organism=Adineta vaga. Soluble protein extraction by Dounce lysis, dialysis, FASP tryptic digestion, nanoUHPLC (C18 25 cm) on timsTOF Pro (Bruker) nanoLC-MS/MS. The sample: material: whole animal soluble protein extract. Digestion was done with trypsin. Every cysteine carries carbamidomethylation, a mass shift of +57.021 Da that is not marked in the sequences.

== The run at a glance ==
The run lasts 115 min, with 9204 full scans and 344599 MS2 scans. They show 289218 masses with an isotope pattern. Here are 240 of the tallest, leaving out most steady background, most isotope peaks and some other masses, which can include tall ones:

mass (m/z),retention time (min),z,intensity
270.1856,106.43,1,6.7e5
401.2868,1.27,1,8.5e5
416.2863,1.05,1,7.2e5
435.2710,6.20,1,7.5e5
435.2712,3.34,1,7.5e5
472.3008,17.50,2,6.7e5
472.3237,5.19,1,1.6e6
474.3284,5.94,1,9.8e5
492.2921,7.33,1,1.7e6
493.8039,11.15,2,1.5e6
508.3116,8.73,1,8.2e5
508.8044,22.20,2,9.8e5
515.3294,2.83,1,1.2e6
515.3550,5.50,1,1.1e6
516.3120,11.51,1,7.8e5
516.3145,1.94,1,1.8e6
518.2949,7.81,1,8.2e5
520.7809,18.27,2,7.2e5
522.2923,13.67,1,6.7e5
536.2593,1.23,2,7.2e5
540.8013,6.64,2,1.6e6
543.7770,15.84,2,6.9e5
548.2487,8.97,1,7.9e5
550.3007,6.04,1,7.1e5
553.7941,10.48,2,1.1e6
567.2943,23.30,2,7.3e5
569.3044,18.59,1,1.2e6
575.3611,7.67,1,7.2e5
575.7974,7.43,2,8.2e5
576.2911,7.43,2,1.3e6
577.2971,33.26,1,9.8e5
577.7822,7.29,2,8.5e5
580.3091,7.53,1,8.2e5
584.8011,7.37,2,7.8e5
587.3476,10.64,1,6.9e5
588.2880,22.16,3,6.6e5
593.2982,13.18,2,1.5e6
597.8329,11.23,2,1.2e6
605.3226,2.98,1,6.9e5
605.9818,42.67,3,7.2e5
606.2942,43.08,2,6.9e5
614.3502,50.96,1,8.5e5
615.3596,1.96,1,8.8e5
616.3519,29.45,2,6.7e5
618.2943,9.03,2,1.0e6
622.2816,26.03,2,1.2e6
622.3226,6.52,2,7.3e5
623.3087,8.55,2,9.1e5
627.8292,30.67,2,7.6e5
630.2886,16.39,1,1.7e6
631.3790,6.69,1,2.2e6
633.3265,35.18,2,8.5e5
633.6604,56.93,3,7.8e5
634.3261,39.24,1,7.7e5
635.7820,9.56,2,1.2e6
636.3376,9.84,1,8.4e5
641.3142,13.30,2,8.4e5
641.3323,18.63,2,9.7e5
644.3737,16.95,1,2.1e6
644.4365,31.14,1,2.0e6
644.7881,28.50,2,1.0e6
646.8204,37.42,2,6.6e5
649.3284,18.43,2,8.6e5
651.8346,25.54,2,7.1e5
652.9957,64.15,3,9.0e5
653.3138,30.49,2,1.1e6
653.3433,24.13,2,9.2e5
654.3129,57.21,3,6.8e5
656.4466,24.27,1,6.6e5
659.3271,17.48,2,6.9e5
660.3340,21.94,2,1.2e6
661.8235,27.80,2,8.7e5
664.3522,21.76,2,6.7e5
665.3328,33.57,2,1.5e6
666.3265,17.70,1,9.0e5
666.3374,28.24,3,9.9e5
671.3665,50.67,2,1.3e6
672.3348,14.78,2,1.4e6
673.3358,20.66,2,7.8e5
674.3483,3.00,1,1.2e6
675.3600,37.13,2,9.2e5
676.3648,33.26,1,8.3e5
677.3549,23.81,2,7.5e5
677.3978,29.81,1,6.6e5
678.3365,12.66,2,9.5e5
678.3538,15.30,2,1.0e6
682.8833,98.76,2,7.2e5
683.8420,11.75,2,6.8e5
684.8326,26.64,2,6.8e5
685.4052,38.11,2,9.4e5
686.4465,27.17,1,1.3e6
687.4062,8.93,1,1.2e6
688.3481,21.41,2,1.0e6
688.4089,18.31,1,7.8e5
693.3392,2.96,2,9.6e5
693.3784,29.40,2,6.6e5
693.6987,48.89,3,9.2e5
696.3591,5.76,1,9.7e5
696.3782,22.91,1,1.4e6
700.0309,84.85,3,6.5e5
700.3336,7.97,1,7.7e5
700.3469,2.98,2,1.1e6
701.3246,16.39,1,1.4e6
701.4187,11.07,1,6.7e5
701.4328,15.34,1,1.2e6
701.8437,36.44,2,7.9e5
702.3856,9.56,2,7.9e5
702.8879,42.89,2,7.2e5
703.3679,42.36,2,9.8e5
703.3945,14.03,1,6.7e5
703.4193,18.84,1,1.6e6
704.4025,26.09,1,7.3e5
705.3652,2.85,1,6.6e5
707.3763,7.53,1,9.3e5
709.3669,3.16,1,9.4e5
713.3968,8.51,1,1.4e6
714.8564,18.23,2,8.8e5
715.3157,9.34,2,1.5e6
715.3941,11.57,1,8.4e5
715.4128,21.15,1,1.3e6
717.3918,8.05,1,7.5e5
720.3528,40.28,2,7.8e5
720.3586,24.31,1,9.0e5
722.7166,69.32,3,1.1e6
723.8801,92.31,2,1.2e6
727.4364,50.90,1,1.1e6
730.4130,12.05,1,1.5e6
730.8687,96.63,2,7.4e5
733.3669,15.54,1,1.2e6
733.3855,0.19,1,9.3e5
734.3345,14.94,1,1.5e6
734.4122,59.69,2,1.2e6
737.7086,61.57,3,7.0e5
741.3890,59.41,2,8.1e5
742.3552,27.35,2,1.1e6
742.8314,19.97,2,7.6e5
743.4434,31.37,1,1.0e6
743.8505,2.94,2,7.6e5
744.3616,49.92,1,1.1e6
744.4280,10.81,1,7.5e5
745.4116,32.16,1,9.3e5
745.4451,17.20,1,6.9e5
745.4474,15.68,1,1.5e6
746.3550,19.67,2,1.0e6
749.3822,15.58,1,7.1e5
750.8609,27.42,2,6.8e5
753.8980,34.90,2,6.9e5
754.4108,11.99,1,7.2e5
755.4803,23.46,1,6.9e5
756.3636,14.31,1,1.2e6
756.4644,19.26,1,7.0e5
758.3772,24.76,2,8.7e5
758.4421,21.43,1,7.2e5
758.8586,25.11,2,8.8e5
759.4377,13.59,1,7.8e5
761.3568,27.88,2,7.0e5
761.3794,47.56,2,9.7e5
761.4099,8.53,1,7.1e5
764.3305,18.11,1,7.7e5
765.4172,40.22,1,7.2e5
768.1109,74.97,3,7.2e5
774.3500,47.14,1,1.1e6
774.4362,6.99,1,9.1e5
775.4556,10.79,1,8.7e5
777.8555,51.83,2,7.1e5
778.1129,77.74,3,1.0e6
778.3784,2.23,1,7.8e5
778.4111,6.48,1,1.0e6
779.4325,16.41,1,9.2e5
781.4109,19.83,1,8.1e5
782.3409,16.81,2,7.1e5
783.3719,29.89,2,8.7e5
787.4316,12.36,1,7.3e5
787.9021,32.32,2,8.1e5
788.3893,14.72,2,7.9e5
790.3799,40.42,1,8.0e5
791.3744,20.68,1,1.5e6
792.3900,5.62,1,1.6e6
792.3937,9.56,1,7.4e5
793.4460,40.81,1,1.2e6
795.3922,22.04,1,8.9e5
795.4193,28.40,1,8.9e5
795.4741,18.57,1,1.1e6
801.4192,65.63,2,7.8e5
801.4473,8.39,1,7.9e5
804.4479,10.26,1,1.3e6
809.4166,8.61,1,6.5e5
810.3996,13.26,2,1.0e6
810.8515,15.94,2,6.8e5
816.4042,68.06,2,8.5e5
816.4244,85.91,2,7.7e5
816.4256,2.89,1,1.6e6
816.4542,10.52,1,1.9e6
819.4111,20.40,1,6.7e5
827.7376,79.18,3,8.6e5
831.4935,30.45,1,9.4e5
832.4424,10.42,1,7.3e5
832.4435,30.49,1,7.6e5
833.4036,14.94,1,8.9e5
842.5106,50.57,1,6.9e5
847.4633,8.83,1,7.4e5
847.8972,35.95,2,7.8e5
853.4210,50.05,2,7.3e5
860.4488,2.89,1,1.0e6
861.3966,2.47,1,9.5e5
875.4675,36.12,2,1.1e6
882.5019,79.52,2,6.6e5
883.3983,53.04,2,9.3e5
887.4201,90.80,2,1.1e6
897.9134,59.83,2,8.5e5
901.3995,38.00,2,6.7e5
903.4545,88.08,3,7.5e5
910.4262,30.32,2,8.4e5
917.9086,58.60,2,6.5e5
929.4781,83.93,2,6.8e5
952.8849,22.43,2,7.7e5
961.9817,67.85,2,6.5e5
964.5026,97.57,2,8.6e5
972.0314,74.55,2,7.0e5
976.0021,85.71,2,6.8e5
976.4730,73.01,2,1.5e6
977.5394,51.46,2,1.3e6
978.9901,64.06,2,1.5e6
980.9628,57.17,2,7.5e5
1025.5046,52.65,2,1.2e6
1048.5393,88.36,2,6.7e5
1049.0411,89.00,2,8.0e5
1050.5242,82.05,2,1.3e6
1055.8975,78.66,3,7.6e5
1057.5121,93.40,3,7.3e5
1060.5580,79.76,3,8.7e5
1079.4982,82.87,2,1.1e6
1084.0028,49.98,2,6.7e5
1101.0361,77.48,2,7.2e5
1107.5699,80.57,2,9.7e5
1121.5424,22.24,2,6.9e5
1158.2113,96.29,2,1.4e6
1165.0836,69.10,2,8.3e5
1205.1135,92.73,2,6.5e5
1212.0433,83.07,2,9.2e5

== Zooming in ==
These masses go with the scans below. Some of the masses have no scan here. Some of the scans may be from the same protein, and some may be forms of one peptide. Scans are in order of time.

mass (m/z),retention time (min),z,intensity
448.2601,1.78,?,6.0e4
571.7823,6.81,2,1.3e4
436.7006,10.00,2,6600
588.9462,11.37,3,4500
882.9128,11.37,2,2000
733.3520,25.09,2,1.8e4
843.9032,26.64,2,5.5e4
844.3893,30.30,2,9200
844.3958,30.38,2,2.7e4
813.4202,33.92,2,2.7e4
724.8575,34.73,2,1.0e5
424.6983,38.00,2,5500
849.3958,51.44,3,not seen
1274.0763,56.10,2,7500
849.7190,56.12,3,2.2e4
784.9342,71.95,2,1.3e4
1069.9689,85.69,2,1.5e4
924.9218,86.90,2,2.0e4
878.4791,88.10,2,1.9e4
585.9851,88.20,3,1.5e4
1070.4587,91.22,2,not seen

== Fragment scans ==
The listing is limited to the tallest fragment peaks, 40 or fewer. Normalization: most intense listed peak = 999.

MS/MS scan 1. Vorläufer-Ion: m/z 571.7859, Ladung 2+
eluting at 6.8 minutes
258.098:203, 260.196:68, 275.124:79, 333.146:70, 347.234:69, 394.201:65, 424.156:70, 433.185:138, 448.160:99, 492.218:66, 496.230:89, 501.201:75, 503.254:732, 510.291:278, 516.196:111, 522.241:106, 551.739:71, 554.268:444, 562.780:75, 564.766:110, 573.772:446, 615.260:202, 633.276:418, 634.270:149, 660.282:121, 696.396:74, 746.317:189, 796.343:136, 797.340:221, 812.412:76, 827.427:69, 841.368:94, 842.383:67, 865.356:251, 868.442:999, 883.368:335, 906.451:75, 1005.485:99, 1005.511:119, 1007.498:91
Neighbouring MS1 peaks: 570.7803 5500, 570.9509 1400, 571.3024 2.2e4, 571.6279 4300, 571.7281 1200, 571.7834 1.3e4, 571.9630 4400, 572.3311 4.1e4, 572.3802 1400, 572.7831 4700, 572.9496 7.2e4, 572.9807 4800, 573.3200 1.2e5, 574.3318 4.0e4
Fragment ions: y2+ at 260.196, y3+ at 347.234, y4+ at 510.291, y6+ at 696.396, y8+ at 868.442, y9+ at 1005.511, y9++ at 503.254, b2+ at 275.124, b6+ at 633.276, b7+ at 796.343, b8+ at 883.368, b5-H2O+ at 516.196, b6-H2O+ at 615.260, b8-H2O+ at 865.356, b8-H2O++ at 433.185, precursor-H2O++ at 562.780
What it could be:
  HHGDSVYSIK [99%]
Source protein: Cathepsin B-like cysteine proteinase (XAT740_LOCUS24604, A0A814XMF8, Adineta ricciae)

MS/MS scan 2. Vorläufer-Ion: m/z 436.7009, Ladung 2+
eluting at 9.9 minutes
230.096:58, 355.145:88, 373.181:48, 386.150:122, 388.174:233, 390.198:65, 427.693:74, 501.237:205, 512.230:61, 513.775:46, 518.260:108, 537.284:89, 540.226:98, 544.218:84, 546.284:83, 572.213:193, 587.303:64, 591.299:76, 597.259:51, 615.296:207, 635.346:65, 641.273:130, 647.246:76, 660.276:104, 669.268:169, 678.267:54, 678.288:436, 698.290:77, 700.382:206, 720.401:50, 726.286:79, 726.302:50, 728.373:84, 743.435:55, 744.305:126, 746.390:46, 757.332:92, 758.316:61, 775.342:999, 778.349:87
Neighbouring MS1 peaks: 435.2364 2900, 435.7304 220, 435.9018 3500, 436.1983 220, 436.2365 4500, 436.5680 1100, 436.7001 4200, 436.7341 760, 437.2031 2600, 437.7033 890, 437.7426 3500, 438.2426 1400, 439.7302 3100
Fragment ions: y4+ at 390.198, y5+ at 518.260, y6+ at 678.288, y7+ at 775.342, y7++ at 388.174, b3+ at 355.145, b5+ at 540.226, b6+ at 669.268, b7+ at 726.286, y5-NH3+ at 501.237, y6-H2O+ at 660.276, y7-H2O+ at 757.332, y7-NH3+ at 758.316, a5+ at 512.230, a6+ at 641.273, a7+ at 698.290, precursor-H2O++ at 427.693, int(PCQ) at 386.150, int(PCQGE) at 572.213
What it could be:
  PPCQGEGK [99%]
Source protein: Cathepsin B-like cysteine proteinase (XAT740_LOCUS24604, A0A814XMF8, Adineta ricciae)

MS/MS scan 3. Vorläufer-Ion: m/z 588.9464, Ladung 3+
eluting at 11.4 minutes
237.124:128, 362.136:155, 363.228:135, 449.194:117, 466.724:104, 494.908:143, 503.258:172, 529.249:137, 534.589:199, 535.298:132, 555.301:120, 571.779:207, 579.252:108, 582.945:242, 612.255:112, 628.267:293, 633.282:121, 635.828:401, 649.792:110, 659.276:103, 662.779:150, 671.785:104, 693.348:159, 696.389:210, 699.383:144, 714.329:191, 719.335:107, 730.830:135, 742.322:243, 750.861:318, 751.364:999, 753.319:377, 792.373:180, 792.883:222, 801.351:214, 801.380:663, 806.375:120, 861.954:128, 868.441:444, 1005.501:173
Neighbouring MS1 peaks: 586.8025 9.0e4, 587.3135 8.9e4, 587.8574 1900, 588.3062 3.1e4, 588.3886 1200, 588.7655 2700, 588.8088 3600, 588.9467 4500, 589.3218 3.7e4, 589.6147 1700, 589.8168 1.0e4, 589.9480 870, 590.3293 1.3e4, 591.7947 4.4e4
Against scan 1, the neutral mass is about 622.26 Da heavier. Shared peaks include scan 1's y6+, y8+, y9+ and y9++.
Fragment ions: y6+ at 696.389, y8+ at 868.441, y9+ at 1005.501, y9++ at 503.258, y10++ at 571.779, y11++ at 635.828, y12++ at 693.348, y13++ at 750.861, y14++ at 801.380, y14+++ at 534.589, b7++ at 449.194, b11++ at 628.267, b13++ at 753.319, y14-H2O++ at 792.373, y14-NH3++ at 792.883, b3-H2O+ at 362.136, b6-H2O+ at 742.322, b14-NH3++ at 801.351, a2+ at 237.124, precursor-H2O+++ at 582.945
What it could be:
  YTDDKHHGDSVYSIK [99%]
Source protein: Cathepsin B-like cysteine proteinase (XAT740_LOCUS24604, A0A814XMF8, Adineta ricciae)

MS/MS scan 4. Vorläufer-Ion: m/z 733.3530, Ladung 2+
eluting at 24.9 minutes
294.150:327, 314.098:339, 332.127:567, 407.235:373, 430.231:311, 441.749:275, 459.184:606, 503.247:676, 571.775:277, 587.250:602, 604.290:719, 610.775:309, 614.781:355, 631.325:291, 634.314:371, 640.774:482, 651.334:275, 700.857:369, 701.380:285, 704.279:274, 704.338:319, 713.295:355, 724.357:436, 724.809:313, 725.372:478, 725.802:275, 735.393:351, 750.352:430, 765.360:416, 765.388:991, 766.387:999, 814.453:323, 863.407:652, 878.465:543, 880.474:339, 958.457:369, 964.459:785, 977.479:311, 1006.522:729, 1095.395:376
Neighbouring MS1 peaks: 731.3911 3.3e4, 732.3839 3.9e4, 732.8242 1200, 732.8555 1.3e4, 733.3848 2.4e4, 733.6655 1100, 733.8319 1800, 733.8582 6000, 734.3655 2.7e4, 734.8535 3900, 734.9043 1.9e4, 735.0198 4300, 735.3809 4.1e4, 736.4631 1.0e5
Fragment ions: y2+ at 294.150, y3+ at 407.235, y6+ at 765.388, y7+ at 878.465, y8+ at 1006.522, b4+ at 459.184, b5+ at 587.250, b3-NH3+ at 314.098, precursor-CH4SO++ at 700.857, precursor-NH3++ at 724.357, y6+ M+1 at 766.387
What it could be:
  SNEQQIQTEIM(ox)K isolated at M+1 [60%]
Source protein: Cathepsin B-like cysteine proteinase (XAT740_LOCUS24604, A0A814XMF8, Adineta ricciae), if the peptide is right

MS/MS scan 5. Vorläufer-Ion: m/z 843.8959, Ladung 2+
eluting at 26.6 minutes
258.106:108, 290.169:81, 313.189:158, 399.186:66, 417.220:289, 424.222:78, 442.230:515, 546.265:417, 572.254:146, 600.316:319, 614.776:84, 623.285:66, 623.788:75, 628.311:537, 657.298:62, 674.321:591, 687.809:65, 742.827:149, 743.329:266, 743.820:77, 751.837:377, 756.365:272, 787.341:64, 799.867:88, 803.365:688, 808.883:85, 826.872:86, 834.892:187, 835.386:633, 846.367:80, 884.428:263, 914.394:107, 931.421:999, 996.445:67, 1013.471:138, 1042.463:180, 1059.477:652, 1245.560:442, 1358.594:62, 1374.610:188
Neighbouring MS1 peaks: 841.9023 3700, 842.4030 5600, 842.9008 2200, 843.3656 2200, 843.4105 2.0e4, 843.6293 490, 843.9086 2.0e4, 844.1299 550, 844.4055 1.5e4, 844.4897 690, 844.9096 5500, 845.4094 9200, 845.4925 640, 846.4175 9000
Fragment ions: y3+ at 417.220, y4+ at 546.265, y5+ at 674.321, y6+ at 803.365, y7+ at 931.421, y8+ at 1059.477, y9+ at 1245.560, y9++ at 623.285, y10+ at 1374.610, y10++ at 687.809, y11++ at 751.837, b3+ at 313.189, b4+ at 442.230, b5+ at 628.311, b6+ at 756.365, b7+ at 884.428, b8+ at 1013.471, y5-NH3+ at 657.298, y7-NH3+ at 914.394, y8-NH3+ at 1042.463, y9-NH3++ at 614.776, y11-H2O++ at 742.827, y11-NH3++ at 743.329, y12-NH3++ at 799.867, b4-H2O+ at 424.222, b8-NH3+ at 996.445, a5+ at 600.316, precursor-H2O++ at 834.892, precursor-NH3++ at 835.386, y9++ M+1 at 623.788
What it could be:
  ALQEWQQEQEQNR [99%]
Source protein: Protein-lysine N-methyltransferase EDS130_LOCUS21422 (EDS130_LOCUS21422, A0A815TGU5, Adineta ricciae)

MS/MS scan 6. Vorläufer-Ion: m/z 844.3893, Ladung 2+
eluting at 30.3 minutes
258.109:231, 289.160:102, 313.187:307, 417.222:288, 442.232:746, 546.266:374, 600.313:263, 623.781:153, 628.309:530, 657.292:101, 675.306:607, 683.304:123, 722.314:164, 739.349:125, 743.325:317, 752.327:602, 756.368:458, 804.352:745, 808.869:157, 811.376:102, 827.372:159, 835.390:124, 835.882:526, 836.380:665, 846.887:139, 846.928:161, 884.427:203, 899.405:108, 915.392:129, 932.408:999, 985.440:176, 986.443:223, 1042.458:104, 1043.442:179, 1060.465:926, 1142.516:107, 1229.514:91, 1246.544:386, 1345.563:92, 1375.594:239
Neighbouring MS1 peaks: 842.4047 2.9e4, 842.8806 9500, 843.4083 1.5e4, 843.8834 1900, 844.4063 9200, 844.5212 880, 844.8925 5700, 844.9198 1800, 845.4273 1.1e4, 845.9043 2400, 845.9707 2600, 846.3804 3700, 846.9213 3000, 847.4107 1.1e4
Against scan 5, the neutral mass is about 0.99 Da heavier. The peaks in common include scan 5's b3+, b4+, b5+, b6+, b7+, y3+ and y4+. Moved by the same mass: that scan's y5+ to 675.306, y6+ to 804.352, y7+ to 932.408, y8+ to 1060.465, y9+ to 1246.544.
Fragment ions: y2+ at 289.160, y3+ at 417.222, y4+ at 546.266, y5+ at 675.306, y6+ at 804.352, y7+ at 932.408, y8+ at 1060.465, y9+ at 1246.544, y9++ at 623.781, y10+ at 1375.594, y11++ at 752.327, y12++ at 808.869, b3+ at 313.187, b4+ at 442.232, b5+ at 628.309, b6+ at 756.368, b7+ at 884.427, b9+ at 1142.516, y5-H2O+ at 657.292, y8-H2O+ at 1042.458, y8-NH3+ at 1043.442, y9-NH3+ at 1229.514, y11-H2O++ at 743.325, a5+ at 600.313, precursor-H2O++ at 835.390, precursor-NH3++ at 835.882, int(QE) at 258.109, precursor-NH3++ M+1 at 836.380
What it could be:
  ALQEWQQEQ(deam)EQNR [99%]
Source protein: Protein-lysine N-methyltransferase EDS130_LOCUS21422 (EDS130_LOCUS21422, A0A815TGU5, Adineta ricciae)

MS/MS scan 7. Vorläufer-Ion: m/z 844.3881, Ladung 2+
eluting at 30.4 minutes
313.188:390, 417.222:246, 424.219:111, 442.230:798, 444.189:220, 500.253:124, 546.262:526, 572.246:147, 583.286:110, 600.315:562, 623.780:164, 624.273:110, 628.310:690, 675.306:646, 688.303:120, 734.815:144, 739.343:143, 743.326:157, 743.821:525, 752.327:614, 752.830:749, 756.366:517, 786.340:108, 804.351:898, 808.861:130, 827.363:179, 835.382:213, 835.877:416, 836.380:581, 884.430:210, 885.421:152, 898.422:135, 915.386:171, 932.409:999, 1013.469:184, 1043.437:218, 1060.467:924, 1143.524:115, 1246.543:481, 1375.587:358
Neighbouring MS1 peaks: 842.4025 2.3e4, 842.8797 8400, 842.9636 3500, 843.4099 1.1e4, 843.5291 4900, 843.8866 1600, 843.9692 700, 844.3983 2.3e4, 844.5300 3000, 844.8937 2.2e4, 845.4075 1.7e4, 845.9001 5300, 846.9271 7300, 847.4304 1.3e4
The same precursor as scan 6 and at about the same time. Recurring here: that scan's y6+, y7+, y8+, y9+, y9++, y10+, y11++ and y12++.
Fragment ions: y3+ at 417.222, y4+ at 546.262, y5+ at 675.306, y6+ at 804.351, y7+ at 932.409, y8+ at 1060.467, y9+ at 1246.543, y9++ at 623.780, y10+ at 1375.587, y10++ at 688.303, y11++ at 752.327, y12++ at 808.861, b3+ at 313.188, b4+ at 442.230, b5+ at 628.310, b6+ at 756.366, b7+ at 884.430, b8+ at 1013.469, y6-H2O+ at 786.340, y7-NH3+ at 915.386, y8-NH3+ at 1043.437, y11-H2O++ at 743.326, y11-NH3++ at 743.821, b4-H2O+ at 424.219, b6-NH3+ at 739.343, a5+ at 600.315, precursor-H2O++ at 835.382, precursor-NH3++ at 835.877, int(QEW) at 444.189, int(QEWQ) at 572.246, y11++ M+1 at 752.830, precursor-NH3++ M+1 at 836.380
What it could be:
  ALQEWQQEQ(deam)EQNR [98%]
Source protein: Protein-lysine N-methyltransferase EDS130_LOCUS21422 (EDS130_LOCUS21422, A0A815TGU5, Adineta ricciae)

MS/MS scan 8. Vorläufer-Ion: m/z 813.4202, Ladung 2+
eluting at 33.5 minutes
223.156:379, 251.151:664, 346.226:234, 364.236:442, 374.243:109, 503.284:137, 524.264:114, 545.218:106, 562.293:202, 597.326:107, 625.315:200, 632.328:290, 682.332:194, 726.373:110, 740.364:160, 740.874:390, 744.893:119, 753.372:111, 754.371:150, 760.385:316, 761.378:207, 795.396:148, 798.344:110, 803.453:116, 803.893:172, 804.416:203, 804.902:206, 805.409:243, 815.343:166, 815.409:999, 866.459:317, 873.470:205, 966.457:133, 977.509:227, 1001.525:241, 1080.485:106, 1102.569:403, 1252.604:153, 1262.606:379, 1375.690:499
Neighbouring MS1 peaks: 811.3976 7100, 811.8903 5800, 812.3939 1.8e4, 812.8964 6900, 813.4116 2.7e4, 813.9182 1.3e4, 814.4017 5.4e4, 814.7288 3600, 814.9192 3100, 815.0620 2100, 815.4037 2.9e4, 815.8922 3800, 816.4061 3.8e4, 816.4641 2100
Fragment ions: y3+ at 374.243, y4+ at 503.284, y5+ at 632.328, y6+ at 760.385, y7+ at 873.470, y9+ at 1001.525, y10+ at 1102.569, y11+ at 1262.606, y12+ at 1375.690, y13++ at 744.893, b2+ at 251.151, b3+ at 364.236, b4+ at 524.264, b5+ at 625.315, b6+ at 682.332, b7+ at 753.372, b8+ at 866.459, b11+ at 1252.604, b13++ at 740.364, b3-H2O+ at 346.226, a2+ at 223.156, precursor-H2O++ at 804.416, precursor-NH3++ at 804.902, precursor-NH3++ M+1 at 805.409
What it could be:
  HIICTGAIQEENIK [99%]
Source protein: Protein-lysine N-methyltransferase EDS130_LOCUS21422 (EDS130_LOCUS21422, A0A815TGU5, Adineta ricciae)

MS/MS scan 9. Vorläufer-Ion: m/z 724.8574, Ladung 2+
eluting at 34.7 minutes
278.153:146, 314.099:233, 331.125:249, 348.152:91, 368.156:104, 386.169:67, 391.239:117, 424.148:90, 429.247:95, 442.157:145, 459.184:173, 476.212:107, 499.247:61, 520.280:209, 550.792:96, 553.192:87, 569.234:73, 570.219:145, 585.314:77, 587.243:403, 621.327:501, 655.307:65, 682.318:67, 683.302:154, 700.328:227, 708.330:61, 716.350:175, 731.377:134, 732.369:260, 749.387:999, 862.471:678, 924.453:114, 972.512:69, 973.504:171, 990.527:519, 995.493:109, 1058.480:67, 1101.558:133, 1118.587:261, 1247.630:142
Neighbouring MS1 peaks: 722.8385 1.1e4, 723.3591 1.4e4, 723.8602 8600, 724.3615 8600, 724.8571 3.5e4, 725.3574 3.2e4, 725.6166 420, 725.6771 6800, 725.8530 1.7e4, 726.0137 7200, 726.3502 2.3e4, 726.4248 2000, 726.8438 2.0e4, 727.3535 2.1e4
Fragment ions: y2+ at 278.153, y3+ at 391.239, y4+ at 520.280, y5+ at 621.327, y6+ at 749.387, y7+ at 862.471, y8+ at 990.527, y9+ at 1118.587, y10+ at 1247.630, b3+ at 331.125, b4+ at 459.184, b5+ at 587.243, b6+ at 700.328, b9+ at 1058.480, y6-H2O+ at 731.377, y8-H2O+ at 972.512, y8-NH3+ at 973.504, y9-NH3+ at 1101.558, y9-H2O++ at 550.792, b3-NH3+ at 314.099, b4-NH3+ at 442.157, b5-H2O+ at 569.234, b5-NH3+ at 570.219, b6-H2O+ at 682.318, b6-NH3+ at 683.302, precursor-NH3++ at 716.350, int(EQQ-H2O) at 368.156, int(EQQ) at 386.169
What it could be:
  SNEQQIQTEIMK [99%]
Source protein: Cathepsin B-like cysteine proteinase (XAT740_LOCUS24604, A0A814XMF8, Adineta ricciae)

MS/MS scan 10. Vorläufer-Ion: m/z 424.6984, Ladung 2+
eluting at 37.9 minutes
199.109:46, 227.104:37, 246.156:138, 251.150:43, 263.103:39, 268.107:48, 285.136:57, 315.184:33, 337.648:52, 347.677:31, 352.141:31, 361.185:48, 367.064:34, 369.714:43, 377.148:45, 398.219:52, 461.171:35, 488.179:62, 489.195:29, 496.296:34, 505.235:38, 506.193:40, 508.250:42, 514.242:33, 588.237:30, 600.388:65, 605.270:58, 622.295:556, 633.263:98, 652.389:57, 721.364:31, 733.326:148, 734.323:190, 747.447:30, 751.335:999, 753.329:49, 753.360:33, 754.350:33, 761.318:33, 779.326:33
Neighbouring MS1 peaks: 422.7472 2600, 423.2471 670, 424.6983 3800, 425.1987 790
Fragment ions: y2+ at 246.156, y3+ at 361.185, y4+ at 508.250, y5+ at 622.295, y6+ at 751.335, b2+ at 227.104, y5-NH3+ at 605.270, y6-H2O+ at 733.326, y6-NH3+ at 734.323, a2+ at 199.109, int(FD) at 263.103, int(NFD) at 377.148
What it could be:
  PENFDAR [99%]
Source protein: Cathepsin B-like cysteine proteinase (XAT740_LOCUS24604, A0A814XMF8, Adineta ricciae)

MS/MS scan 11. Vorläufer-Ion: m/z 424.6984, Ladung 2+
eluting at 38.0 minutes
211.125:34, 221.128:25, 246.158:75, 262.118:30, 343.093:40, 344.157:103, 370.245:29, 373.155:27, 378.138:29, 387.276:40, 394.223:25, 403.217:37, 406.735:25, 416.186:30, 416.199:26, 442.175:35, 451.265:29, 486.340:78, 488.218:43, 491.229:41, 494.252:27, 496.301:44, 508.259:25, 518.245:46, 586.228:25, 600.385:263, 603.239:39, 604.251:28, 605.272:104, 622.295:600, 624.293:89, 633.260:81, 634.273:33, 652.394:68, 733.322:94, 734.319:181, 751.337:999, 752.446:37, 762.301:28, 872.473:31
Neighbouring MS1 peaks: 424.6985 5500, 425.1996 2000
Same precursor as scan 10 and at about the same time. The peaks in common include scan 10's y2+, y4+, y5+ and y6+.
Fragment ions: y2+ at 246.158, y4+ at 508.259, y5+ at 622.295, y6+ at 751.337, b4+ at 488.218, b5+ at 603.239, y3-NH3+ at 344.157, y4-NH3+ at 491.229, y5-NH3+ at 605.272, y6-H2O+ at 733.322, y6-NH3+ at 734.319, precursor-NH3++ at 416.186, int(NF) at 262.118
What it could be:
  PENFDAR [99%]
Source protein: Cathepsin B-like cysteine proteinase (XAT740_LOCUS24604, A0A814XMF8, Adineta ricciae)

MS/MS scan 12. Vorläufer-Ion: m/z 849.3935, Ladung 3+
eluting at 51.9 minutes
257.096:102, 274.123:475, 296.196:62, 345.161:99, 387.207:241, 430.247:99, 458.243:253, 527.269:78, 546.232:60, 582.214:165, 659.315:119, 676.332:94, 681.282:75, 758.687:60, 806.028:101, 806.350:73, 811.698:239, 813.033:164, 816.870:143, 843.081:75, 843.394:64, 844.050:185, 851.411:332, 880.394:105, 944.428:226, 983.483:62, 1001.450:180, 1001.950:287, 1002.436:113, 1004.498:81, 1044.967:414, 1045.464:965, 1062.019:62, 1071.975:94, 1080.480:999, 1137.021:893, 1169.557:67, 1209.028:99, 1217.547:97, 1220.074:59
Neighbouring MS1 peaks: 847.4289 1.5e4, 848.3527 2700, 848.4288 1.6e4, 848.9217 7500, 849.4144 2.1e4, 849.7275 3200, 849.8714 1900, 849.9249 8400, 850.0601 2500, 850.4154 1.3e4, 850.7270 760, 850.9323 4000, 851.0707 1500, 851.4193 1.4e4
Fragment ions: y4+ at 582.214, y5+ at 681.282, y15++ at 880.394, y17++ at 944.428, y18++ at 1001.450, y19++ at 1044.967, y20++ at 1080.480, y21++ at 1137.021, y22+++ at 811.698, b2+ at 274.123, b3+ at 387.207, b4+ at 458.243, b6+ at 659.315, y9-H2O++ at 546.232, y20-NH3++ at 1071.975, b5-H2O+ at 527.269, a4+ at 430.247, precursor-H2O+++ at 843.394, int(CIA) at 345.161, y18++ M+1 at 1001.950, y19++ M+1 at 1045.464
What it could be:
  ICIASNGAQNAHISAEDLVSCCR [90%]
Source protein: Cathepsin B-like cysteine proteinase (XAT740_LOCUS24604, A0A814XMF8, Adineta ricciae)

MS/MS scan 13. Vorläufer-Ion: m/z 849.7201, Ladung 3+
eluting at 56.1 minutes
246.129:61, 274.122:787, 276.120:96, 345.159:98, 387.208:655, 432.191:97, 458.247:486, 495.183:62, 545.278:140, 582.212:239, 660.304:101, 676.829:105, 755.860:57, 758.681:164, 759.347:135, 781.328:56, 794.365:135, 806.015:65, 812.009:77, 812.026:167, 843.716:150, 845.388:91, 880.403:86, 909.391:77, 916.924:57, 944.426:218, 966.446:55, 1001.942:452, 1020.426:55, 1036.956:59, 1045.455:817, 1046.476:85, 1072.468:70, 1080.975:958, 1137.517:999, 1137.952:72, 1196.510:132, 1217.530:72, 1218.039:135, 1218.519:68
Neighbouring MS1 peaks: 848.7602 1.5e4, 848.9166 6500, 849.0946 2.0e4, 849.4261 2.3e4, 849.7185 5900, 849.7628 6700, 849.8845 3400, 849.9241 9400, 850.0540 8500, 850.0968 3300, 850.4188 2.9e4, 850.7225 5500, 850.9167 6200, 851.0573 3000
Against scan 12, this peptide measures about 0.98 Da heavier. The peaks in common include scan 12's b2+, b3+, b4+, y4+, y15++ and y17++. Moved by the same mass, divided by the ion's charge: that scan's b6+ to 660.304, y18++ to 1001.942, y19++ to 1045.455, y20++ to 1080.975, y21++ to 1137.517.
Fragment ions: y3+ at 495.183, y4+ at 582.212, y6+ at 794.365, y7+ at 909.391, y10+ at 1196.510, y13++ at 759.347, y15++ at 880.403, y17++ at 944.426, y18++ at 1001.942, y19++ at 1045.455, y20++ at 1080.975, y21++ at 1137.517, y21+++ at 758.681, y22++ at 1217.530, y22+++ at 812.026, b2+ at 274.122, b3+ at 387.208, b4+ at 458.247, b5+ at 545.278, b6+ at 660.304, y8-H2O+ at 1020.426, y19-NH3++ at 1036.956, y20-NH3++ at 1072.468, a2+ at 246.129, precursor-H2O+++ at 843.716, int(CIA) at 345.159, int(CIAS) at 432.191, y22++ M+1 at 1218.039
What it could be:
  ICIASN(deam)GAQNAHISAEDLVSCCR [99%]
Source protein: Cathepsin B-like cysteine proteinase (XAT740_LOCUS24604, A0A814XMF8, Adineta ricciae)

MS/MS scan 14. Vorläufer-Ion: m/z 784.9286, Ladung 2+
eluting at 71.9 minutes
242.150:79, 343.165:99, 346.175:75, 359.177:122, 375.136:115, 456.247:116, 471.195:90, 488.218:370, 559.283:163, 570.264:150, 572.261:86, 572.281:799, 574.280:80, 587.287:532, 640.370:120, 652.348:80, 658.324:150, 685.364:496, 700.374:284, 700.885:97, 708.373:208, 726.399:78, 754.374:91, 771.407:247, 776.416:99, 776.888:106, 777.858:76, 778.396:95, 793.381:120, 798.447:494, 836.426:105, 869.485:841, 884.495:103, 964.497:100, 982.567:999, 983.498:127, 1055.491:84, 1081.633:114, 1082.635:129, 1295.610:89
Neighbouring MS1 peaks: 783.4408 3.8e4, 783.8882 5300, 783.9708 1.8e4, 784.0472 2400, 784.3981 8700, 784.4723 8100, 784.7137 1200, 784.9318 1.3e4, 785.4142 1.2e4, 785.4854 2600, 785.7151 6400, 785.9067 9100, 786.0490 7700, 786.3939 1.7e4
Fragment ions: y5+ at 572.281, y6+ at 685.364, y7+ at 798.447, y8+ at 869.485, y9+ at 982.567, y10+ at 1081.633, b3+ at 359.177, b4+ at 488.218, b5+ at 587.287, b6+ at 700.374, b7+ at 771.407, b8+ at 884.495, b4-NH3+ at 471.195, b5-NH3+ at 570.264, b7-NH3+ at 754.374, precursor-NH3++ at 776.416, int(MNE) at 375.136, int(NEVI) at 456.247, y10+ M+1 at 1082.635
What it could be:
  LMNEVIAILPENGR [99%]
Source protein: a variant or close relative of Protein-lysine N-methyltransferase EDS130_LOCUS21422 (EDS130_LOCUS21422, A0A815TGU5, Adineta ricciae)

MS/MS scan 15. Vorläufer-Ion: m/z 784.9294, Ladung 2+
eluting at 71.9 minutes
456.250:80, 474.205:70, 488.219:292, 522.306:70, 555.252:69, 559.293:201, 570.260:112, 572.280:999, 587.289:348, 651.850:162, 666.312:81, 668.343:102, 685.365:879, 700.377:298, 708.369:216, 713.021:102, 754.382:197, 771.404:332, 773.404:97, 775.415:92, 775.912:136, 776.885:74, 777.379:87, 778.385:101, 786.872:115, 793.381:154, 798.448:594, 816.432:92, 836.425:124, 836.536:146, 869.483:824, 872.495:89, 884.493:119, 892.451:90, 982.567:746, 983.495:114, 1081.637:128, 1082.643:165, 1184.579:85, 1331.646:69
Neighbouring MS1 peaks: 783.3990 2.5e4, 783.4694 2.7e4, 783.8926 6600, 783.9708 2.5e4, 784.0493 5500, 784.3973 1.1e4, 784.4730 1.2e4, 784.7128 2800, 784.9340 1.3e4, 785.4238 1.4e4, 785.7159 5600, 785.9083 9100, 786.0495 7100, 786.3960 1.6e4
Same precursor as scan 14 and at about the same time. Recurring here: that scan's b7+, b8+, y5+, y6+, y7+, y8+, y9+ and y10+.
Fragment ions: y5+ at 572.280, y6+ at 685.365, y7+ at 798.448, y8+ at 869.483, y9+ at 982.567, y10+ at 1081.637, b4+ at 488.219, b5+ at 587.289, b6+ at 700.377, b7+ at 771.404, b8+ at 884.493, y5-NH3+ at 555.252, y6-NH3+ at 668.343, b5-NH3+ at 570.260, b7-NH3+ at 754.382, a5+ at 559.293, precursor-H2O++ at 775.912, int(MNEV) at 474.205, y10+ M+1 at 1082.643
What it could be:
  LMNEVIAILPENGR [90%]
Source protein: a variant or close relative of Protein-lysine N-methyltransferase EDS130_LOCUS21422 (EDS130_LOCUS21422, A0A815TGU5, Adineta ricciae)

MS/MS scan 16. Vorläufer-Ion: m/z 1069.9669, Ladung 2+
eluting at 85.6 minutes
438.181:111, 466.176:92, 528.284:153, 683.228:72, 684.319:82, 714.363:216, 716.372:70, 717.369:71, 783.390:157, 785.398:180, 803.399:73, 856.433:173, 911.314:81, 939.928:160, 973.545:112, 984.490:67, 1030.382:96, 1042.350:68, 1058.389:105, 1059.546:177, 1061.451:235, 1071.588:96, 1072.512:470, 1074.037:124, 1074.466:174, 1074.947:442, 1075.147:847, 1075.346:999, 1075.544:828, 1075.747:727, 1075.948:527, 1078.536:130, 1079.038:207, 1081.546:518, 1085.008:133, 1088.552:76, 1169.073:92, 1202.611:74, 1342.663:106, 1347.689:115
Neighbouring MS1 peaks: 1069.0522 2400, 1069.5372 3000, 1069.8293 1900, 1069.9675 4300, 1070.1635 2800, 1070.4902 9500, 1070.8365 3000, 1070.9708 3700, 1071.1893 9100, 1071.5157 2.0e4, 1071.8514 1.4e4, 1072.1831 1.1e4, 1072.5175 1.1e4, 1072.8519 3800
Fragment ions: y4+ at 528.284, y5+ at 714.363, y6+ at 785.398, y7+ at 856.433, y8+ at 984.490, y9+ at 1081.546, y12+ at 1342.663, b4+ at 466.176, b6+ at 683.228, b9+ at 911.314, b10+ at 1058.389, a4+ at 438.181, a10+ at 1030.382, precursor-NH3++ at 1061.451
What it could be:
  TCGFGCNGGFPQAAWSFFK [99%]
Source protein: Cathepsin B-like cysteine proteinase (XAT740_LOCUS24604, A0A814XMF8, Adineta ricciae)

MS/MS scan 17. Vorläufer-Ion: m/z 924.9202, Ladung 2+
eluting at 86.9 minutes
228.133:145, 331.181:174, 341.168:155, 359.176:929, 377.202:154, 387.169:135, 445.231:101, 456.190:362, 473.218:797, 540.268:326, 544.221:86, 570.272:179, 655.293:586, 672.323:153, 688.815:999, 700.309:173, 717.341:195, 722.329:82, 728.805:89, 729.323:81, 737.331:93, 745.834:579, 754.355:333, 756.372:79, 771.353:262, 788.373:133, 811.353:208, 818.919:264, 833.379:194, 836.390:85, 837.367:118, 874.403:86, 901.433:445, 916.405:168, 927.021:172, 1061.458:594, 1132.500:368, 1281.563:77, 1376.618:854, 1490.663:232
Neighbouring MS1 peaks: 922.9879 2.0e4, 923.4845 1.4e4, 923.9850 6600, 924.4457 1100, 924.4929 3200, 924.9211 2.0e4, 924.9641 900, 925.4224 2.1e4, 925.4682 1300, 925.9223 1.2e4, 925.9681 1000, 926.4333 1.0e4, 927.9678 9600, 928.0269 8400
Fragment ions: y3+ at 377.202, y4+ at 540.268, y5+ at 655.293, y6+ at 754.355, y7+ at 901.433, y8+ at 1061.458, y9+ at 1132.500, y11+ at 1376.618, y11++ at 688.815, y12+ at 1490.663, y12++ at 745.834, y13++ at 811.353, b2+ at 228.133, b3+ at 359.176, b4+ at 473.218, b5+ at 570.272, b6+ at 717.341, b7+ at 788.373, y6-NH3+ at 737.331, b3-H2O+ at 341.168, b4-NH3+ at 456.190, b6-NH3+ at 700.309, b7-NH3+ at 771.353, a3+ at 331.181, precursor-NH3++ at 916.405, int(PFACFV) at 722.329
What it could be:
  NLMNPFACFVDYETK [99%]
Source protein: a variant or close relative of Protein-lysine N-methyltransferase EDS130_LOCUS21422 (EDS130_LOCUS21422, A0A815TGU5, Adineta ricciae)

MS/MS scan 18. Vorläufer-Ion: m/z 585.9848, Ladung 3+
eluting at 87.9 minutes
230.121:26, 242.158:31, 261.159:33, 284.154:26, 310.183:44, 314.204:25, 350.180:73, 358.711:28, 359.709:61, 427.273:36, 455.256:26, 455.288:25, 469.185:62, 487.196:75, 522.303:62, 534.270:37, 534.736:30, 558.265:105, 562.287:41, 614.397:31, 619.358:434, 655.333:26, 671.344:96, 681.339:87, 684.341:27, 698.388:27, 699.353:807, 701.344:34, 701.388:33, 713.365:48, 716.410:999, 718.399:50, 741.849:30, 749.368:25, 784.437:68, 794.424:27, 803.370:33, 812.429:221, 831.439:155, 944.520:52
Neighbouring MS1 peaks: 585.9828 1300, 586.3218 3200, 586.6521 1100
Fragment ions: y4+ at 522.303, y5+ at 619.358, y5++ at 310.183, y6+ at 716.410, y6++ at 358.711, y7+ at 831.439, y8+ at 944.520, b4+ at 487.196, b6+ at 699.353, b6++ at 350.180, b7+ at 812.429, y6-H2O+ at 698.388, b4-H2O+ at 469.185, b6-H2O+ at 681.339, b7-H2O+ at 794.424, a7+ at 784.437, int(FL) at 261.159, int(LIID) at 455.288
What it could be:
  HSFDVLIIDPPFLSR [99%]
Source protein: Protein-lysine N-methyltransferase EDS130_LOCUS21422 (EDS130_LOCUS21422, A0A815TGU5, Adineta ricciae)

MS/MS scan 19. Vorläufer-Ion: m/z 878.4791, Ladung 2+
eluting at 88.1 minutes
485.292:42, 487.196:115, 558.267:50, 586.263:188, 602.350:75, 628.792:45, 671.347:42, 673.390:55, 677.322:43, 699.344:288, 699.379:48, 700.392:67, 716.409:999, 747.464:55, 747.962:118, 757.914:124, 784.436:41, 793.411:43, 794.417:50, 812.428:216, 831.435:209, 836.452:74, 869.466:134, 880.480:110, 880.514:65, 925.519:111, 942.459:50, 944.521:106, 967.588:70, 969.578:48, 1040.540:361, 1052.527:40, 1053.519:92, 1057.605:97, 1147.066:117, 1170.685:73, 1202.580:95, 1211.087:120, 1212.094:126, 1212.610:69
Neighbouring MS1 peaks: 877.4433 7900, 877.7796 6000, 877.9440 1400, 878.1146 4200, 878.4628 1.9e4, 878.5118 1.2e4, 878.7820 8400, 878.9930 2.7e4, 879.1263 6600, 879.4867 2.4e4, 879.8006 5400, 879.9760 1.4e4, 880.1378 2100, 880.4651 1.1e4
Same neutral mass as scan 18, at another charge and at about the same time. Recurring here: that scan's b4+, b6+, b7+, y6+, y7+ and y8+.
Fragment ions: y6+ at 716.409, y7+ at 831.435, y8+ at 944.521, y9+ at 1057.605, y10+ at 1170.685, b4+ at 487.196, b5+ at 586.263, b6+ at 699.344, b7+ at 812.428, b8+ at 925.519, b9+ at 1040.540, y6-NH3+ at 699.379, y13-NH3++ at 757.914, b7-H2O+ at 794.417, a5+ at 558.267, a6+ at 671.347, a7+ at 784.436, precursor-H2O++ at 869.466
What it could be:
  HSFDVLIIDPPFLSR [90%]
Source protein: Protein-lysine N-methyltransferase EDS130_LOCUS21422 (EDS130_LOCUS21422, A0A815TGU5, Adineta ricciae)

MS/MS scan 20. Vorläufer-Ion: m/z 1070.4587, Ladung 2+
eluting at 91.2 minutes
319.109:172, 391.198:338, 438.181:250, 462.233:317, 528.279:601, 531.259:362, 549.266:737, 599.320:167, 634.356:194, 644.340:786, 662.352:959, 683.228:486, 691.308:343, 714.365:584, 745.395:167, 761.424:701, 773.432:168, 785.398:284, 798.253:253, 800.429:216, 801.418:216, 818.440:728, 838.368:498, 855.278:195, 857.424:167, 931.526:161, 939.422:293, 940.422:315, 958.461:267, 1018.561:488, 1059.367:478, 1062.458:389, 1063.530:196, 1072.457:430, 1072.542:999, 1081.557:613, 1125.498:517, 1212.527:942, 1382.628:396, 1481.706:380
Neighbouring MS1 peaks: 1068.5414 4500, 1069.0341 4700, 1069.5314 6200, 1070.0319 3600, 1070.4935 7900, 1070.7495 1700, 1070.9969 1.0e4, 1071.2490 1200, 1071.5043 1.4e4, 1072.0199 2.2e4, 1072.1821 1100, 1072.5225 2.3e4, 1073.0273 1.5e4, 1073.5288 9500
Compared with scan 16, the neutral mass is about 0.98 Da heavier. Recurring here: that scan's b6+, y4+, y5+, y6+ and y9+. Moved by the same mass: that scan's b10+ to 1059.367.
Fragment ions: y4+ at 528.279, y5+ at 714.365, y6+ at 785.398, y9+ at 1081.557, b3+ at 319.109, b6+ at 683.228, b7+ at 798.253, b8+ at 855.278, b10+ at 1059.367, y9-H2O+ at 1063.530
What it could be:
  TCGFGCN(deam)GGFPQAAWSFFK [85%]
Source protein: Cathepsin B-like cysteine proteinase (XAT740_LOCUS24604, A0A814XMF8, Adineta ricciae)

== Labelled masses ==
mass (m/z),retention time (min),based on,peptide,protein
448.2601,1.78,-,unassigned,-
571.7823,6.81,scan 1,HHGDSVYSIK,Cathepsin B-like cysteine proteinase (A0A814XMF8)
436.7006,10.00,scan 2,PPCQGEGK,Cathepsin B-like cysteine proteinase (A0A814XMF8)
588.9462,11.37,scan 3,YTDDKHHGDSVYSIK,Cathepsin B-like cysteine proteinase (A0A814XMF8)
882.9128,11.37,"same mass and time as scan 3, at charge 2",YTDDKHHGDSVYSIK,Cathepsin B-like cysteine proteinase (A0A814XMF8)
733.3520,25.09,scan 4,SNEQQIQTEIM(ox)K isolated at M+1 (uncertain),"Cathepsin B-like cysteine proteinase (A0A814XMF8), if the peptide is right"
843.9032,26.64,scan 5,ALQEWQQEQEQNR,Protein-lysine N-methyltransferase EDS130_LOCUS21422 (A0A815TGU5)
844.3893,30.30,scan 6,ALQEWQQEQ(deam)EQNR,Protein-lysine N-methyltransferase EDS130_LOCUS21422 (A0A815TGU5)
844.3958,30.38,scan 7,ALQEWQQEQ(deam)EQNR,Protein-lysine N-methyltransferase EDS130_LOCUS21422 (A0A815TGU5)
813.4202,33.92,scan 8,HIICTGAIQEENIK,Protein-lysine N-methyltransferase EDS130_LOCUS21422 (A0A815TGU5)
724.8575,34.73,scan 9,SNEQQIQTEIMK,Cathepsin B-like cysteine proteinase (A0A814XMF8)
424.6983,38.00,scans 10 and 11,PENFDAR,Cathepsin B-like cysteine proteinase (A0A814XMF8)
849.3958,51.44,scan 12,ICIASNGAQNAHISAEDLVSCCR,Cathepsin B-like cysteine proteinase (A0A814XMF8)
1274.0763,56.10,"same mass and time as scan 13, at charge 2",ICIASN(deam)GAQNAHISAEDLVSCCR,Cathepsin B-like cysteine proteinase (A0A814XMF8)
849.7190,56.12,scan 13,ICIASN(deam)GAQNAHISAEDLVSCCR,Cathepsin B-like cysteine proteinase (A0A814XMF8)
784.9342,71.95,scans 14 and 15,LMNEVIAILPENGR,a variant or close relative of Protein-lysine N-methyltransferase EDS130_LOCUS21422 (A0A815TGU5)
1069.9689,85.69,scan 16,TCGFGCNGGFPQAAWSFFK,Cathepsin B-like cysteine proteinase (A0A814XMF8)
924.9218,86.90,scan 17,NLMNPFACFVDYETK,a variant or close relative of Protein-lysine N-methyltransferase EDS130_LOCUS21422 (A0A815TGU5)
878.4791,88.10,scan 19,HSFDVLIIDPPFLSR,Protein-lysine N-methyltransferase EDS130_LOCUS21422 (A0A815TGU5)
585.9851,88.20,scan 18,HSFDVLIIDPPFLSR,Protein-lysine N-methyltransferase EDS130_LOCUS21422 (A0A815TGU5)
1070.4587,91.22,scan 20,TCGFGCN(deam)GGFPQAAWSFFK,Cathepsin B-like cysteine proteinase (A0A814XMF8)

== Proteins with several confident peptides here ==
- Scans 1, 2, 3, 9, 10, 11, 12, 13, 16 and 20: 7 peptides of Cathepsin B-like cysteine proteinase (XAT740_LOCUS24604, A0A814XMF8, Adineta ricciae). These scans cover residues 87-93, 127-168, 201-208 and 224-250 of its 338 residues. Scan 4 may belong here too.
- Scans 5, 6, 7, 8, 14, 15, 17, 18 and 19: 5 peptides of Protein-lysine N-methyltransferase EDS130_LOCUS21422 (EDS130_LOCUS21422, A0A815TGU5, Adineta ricciae) or of its close relatives.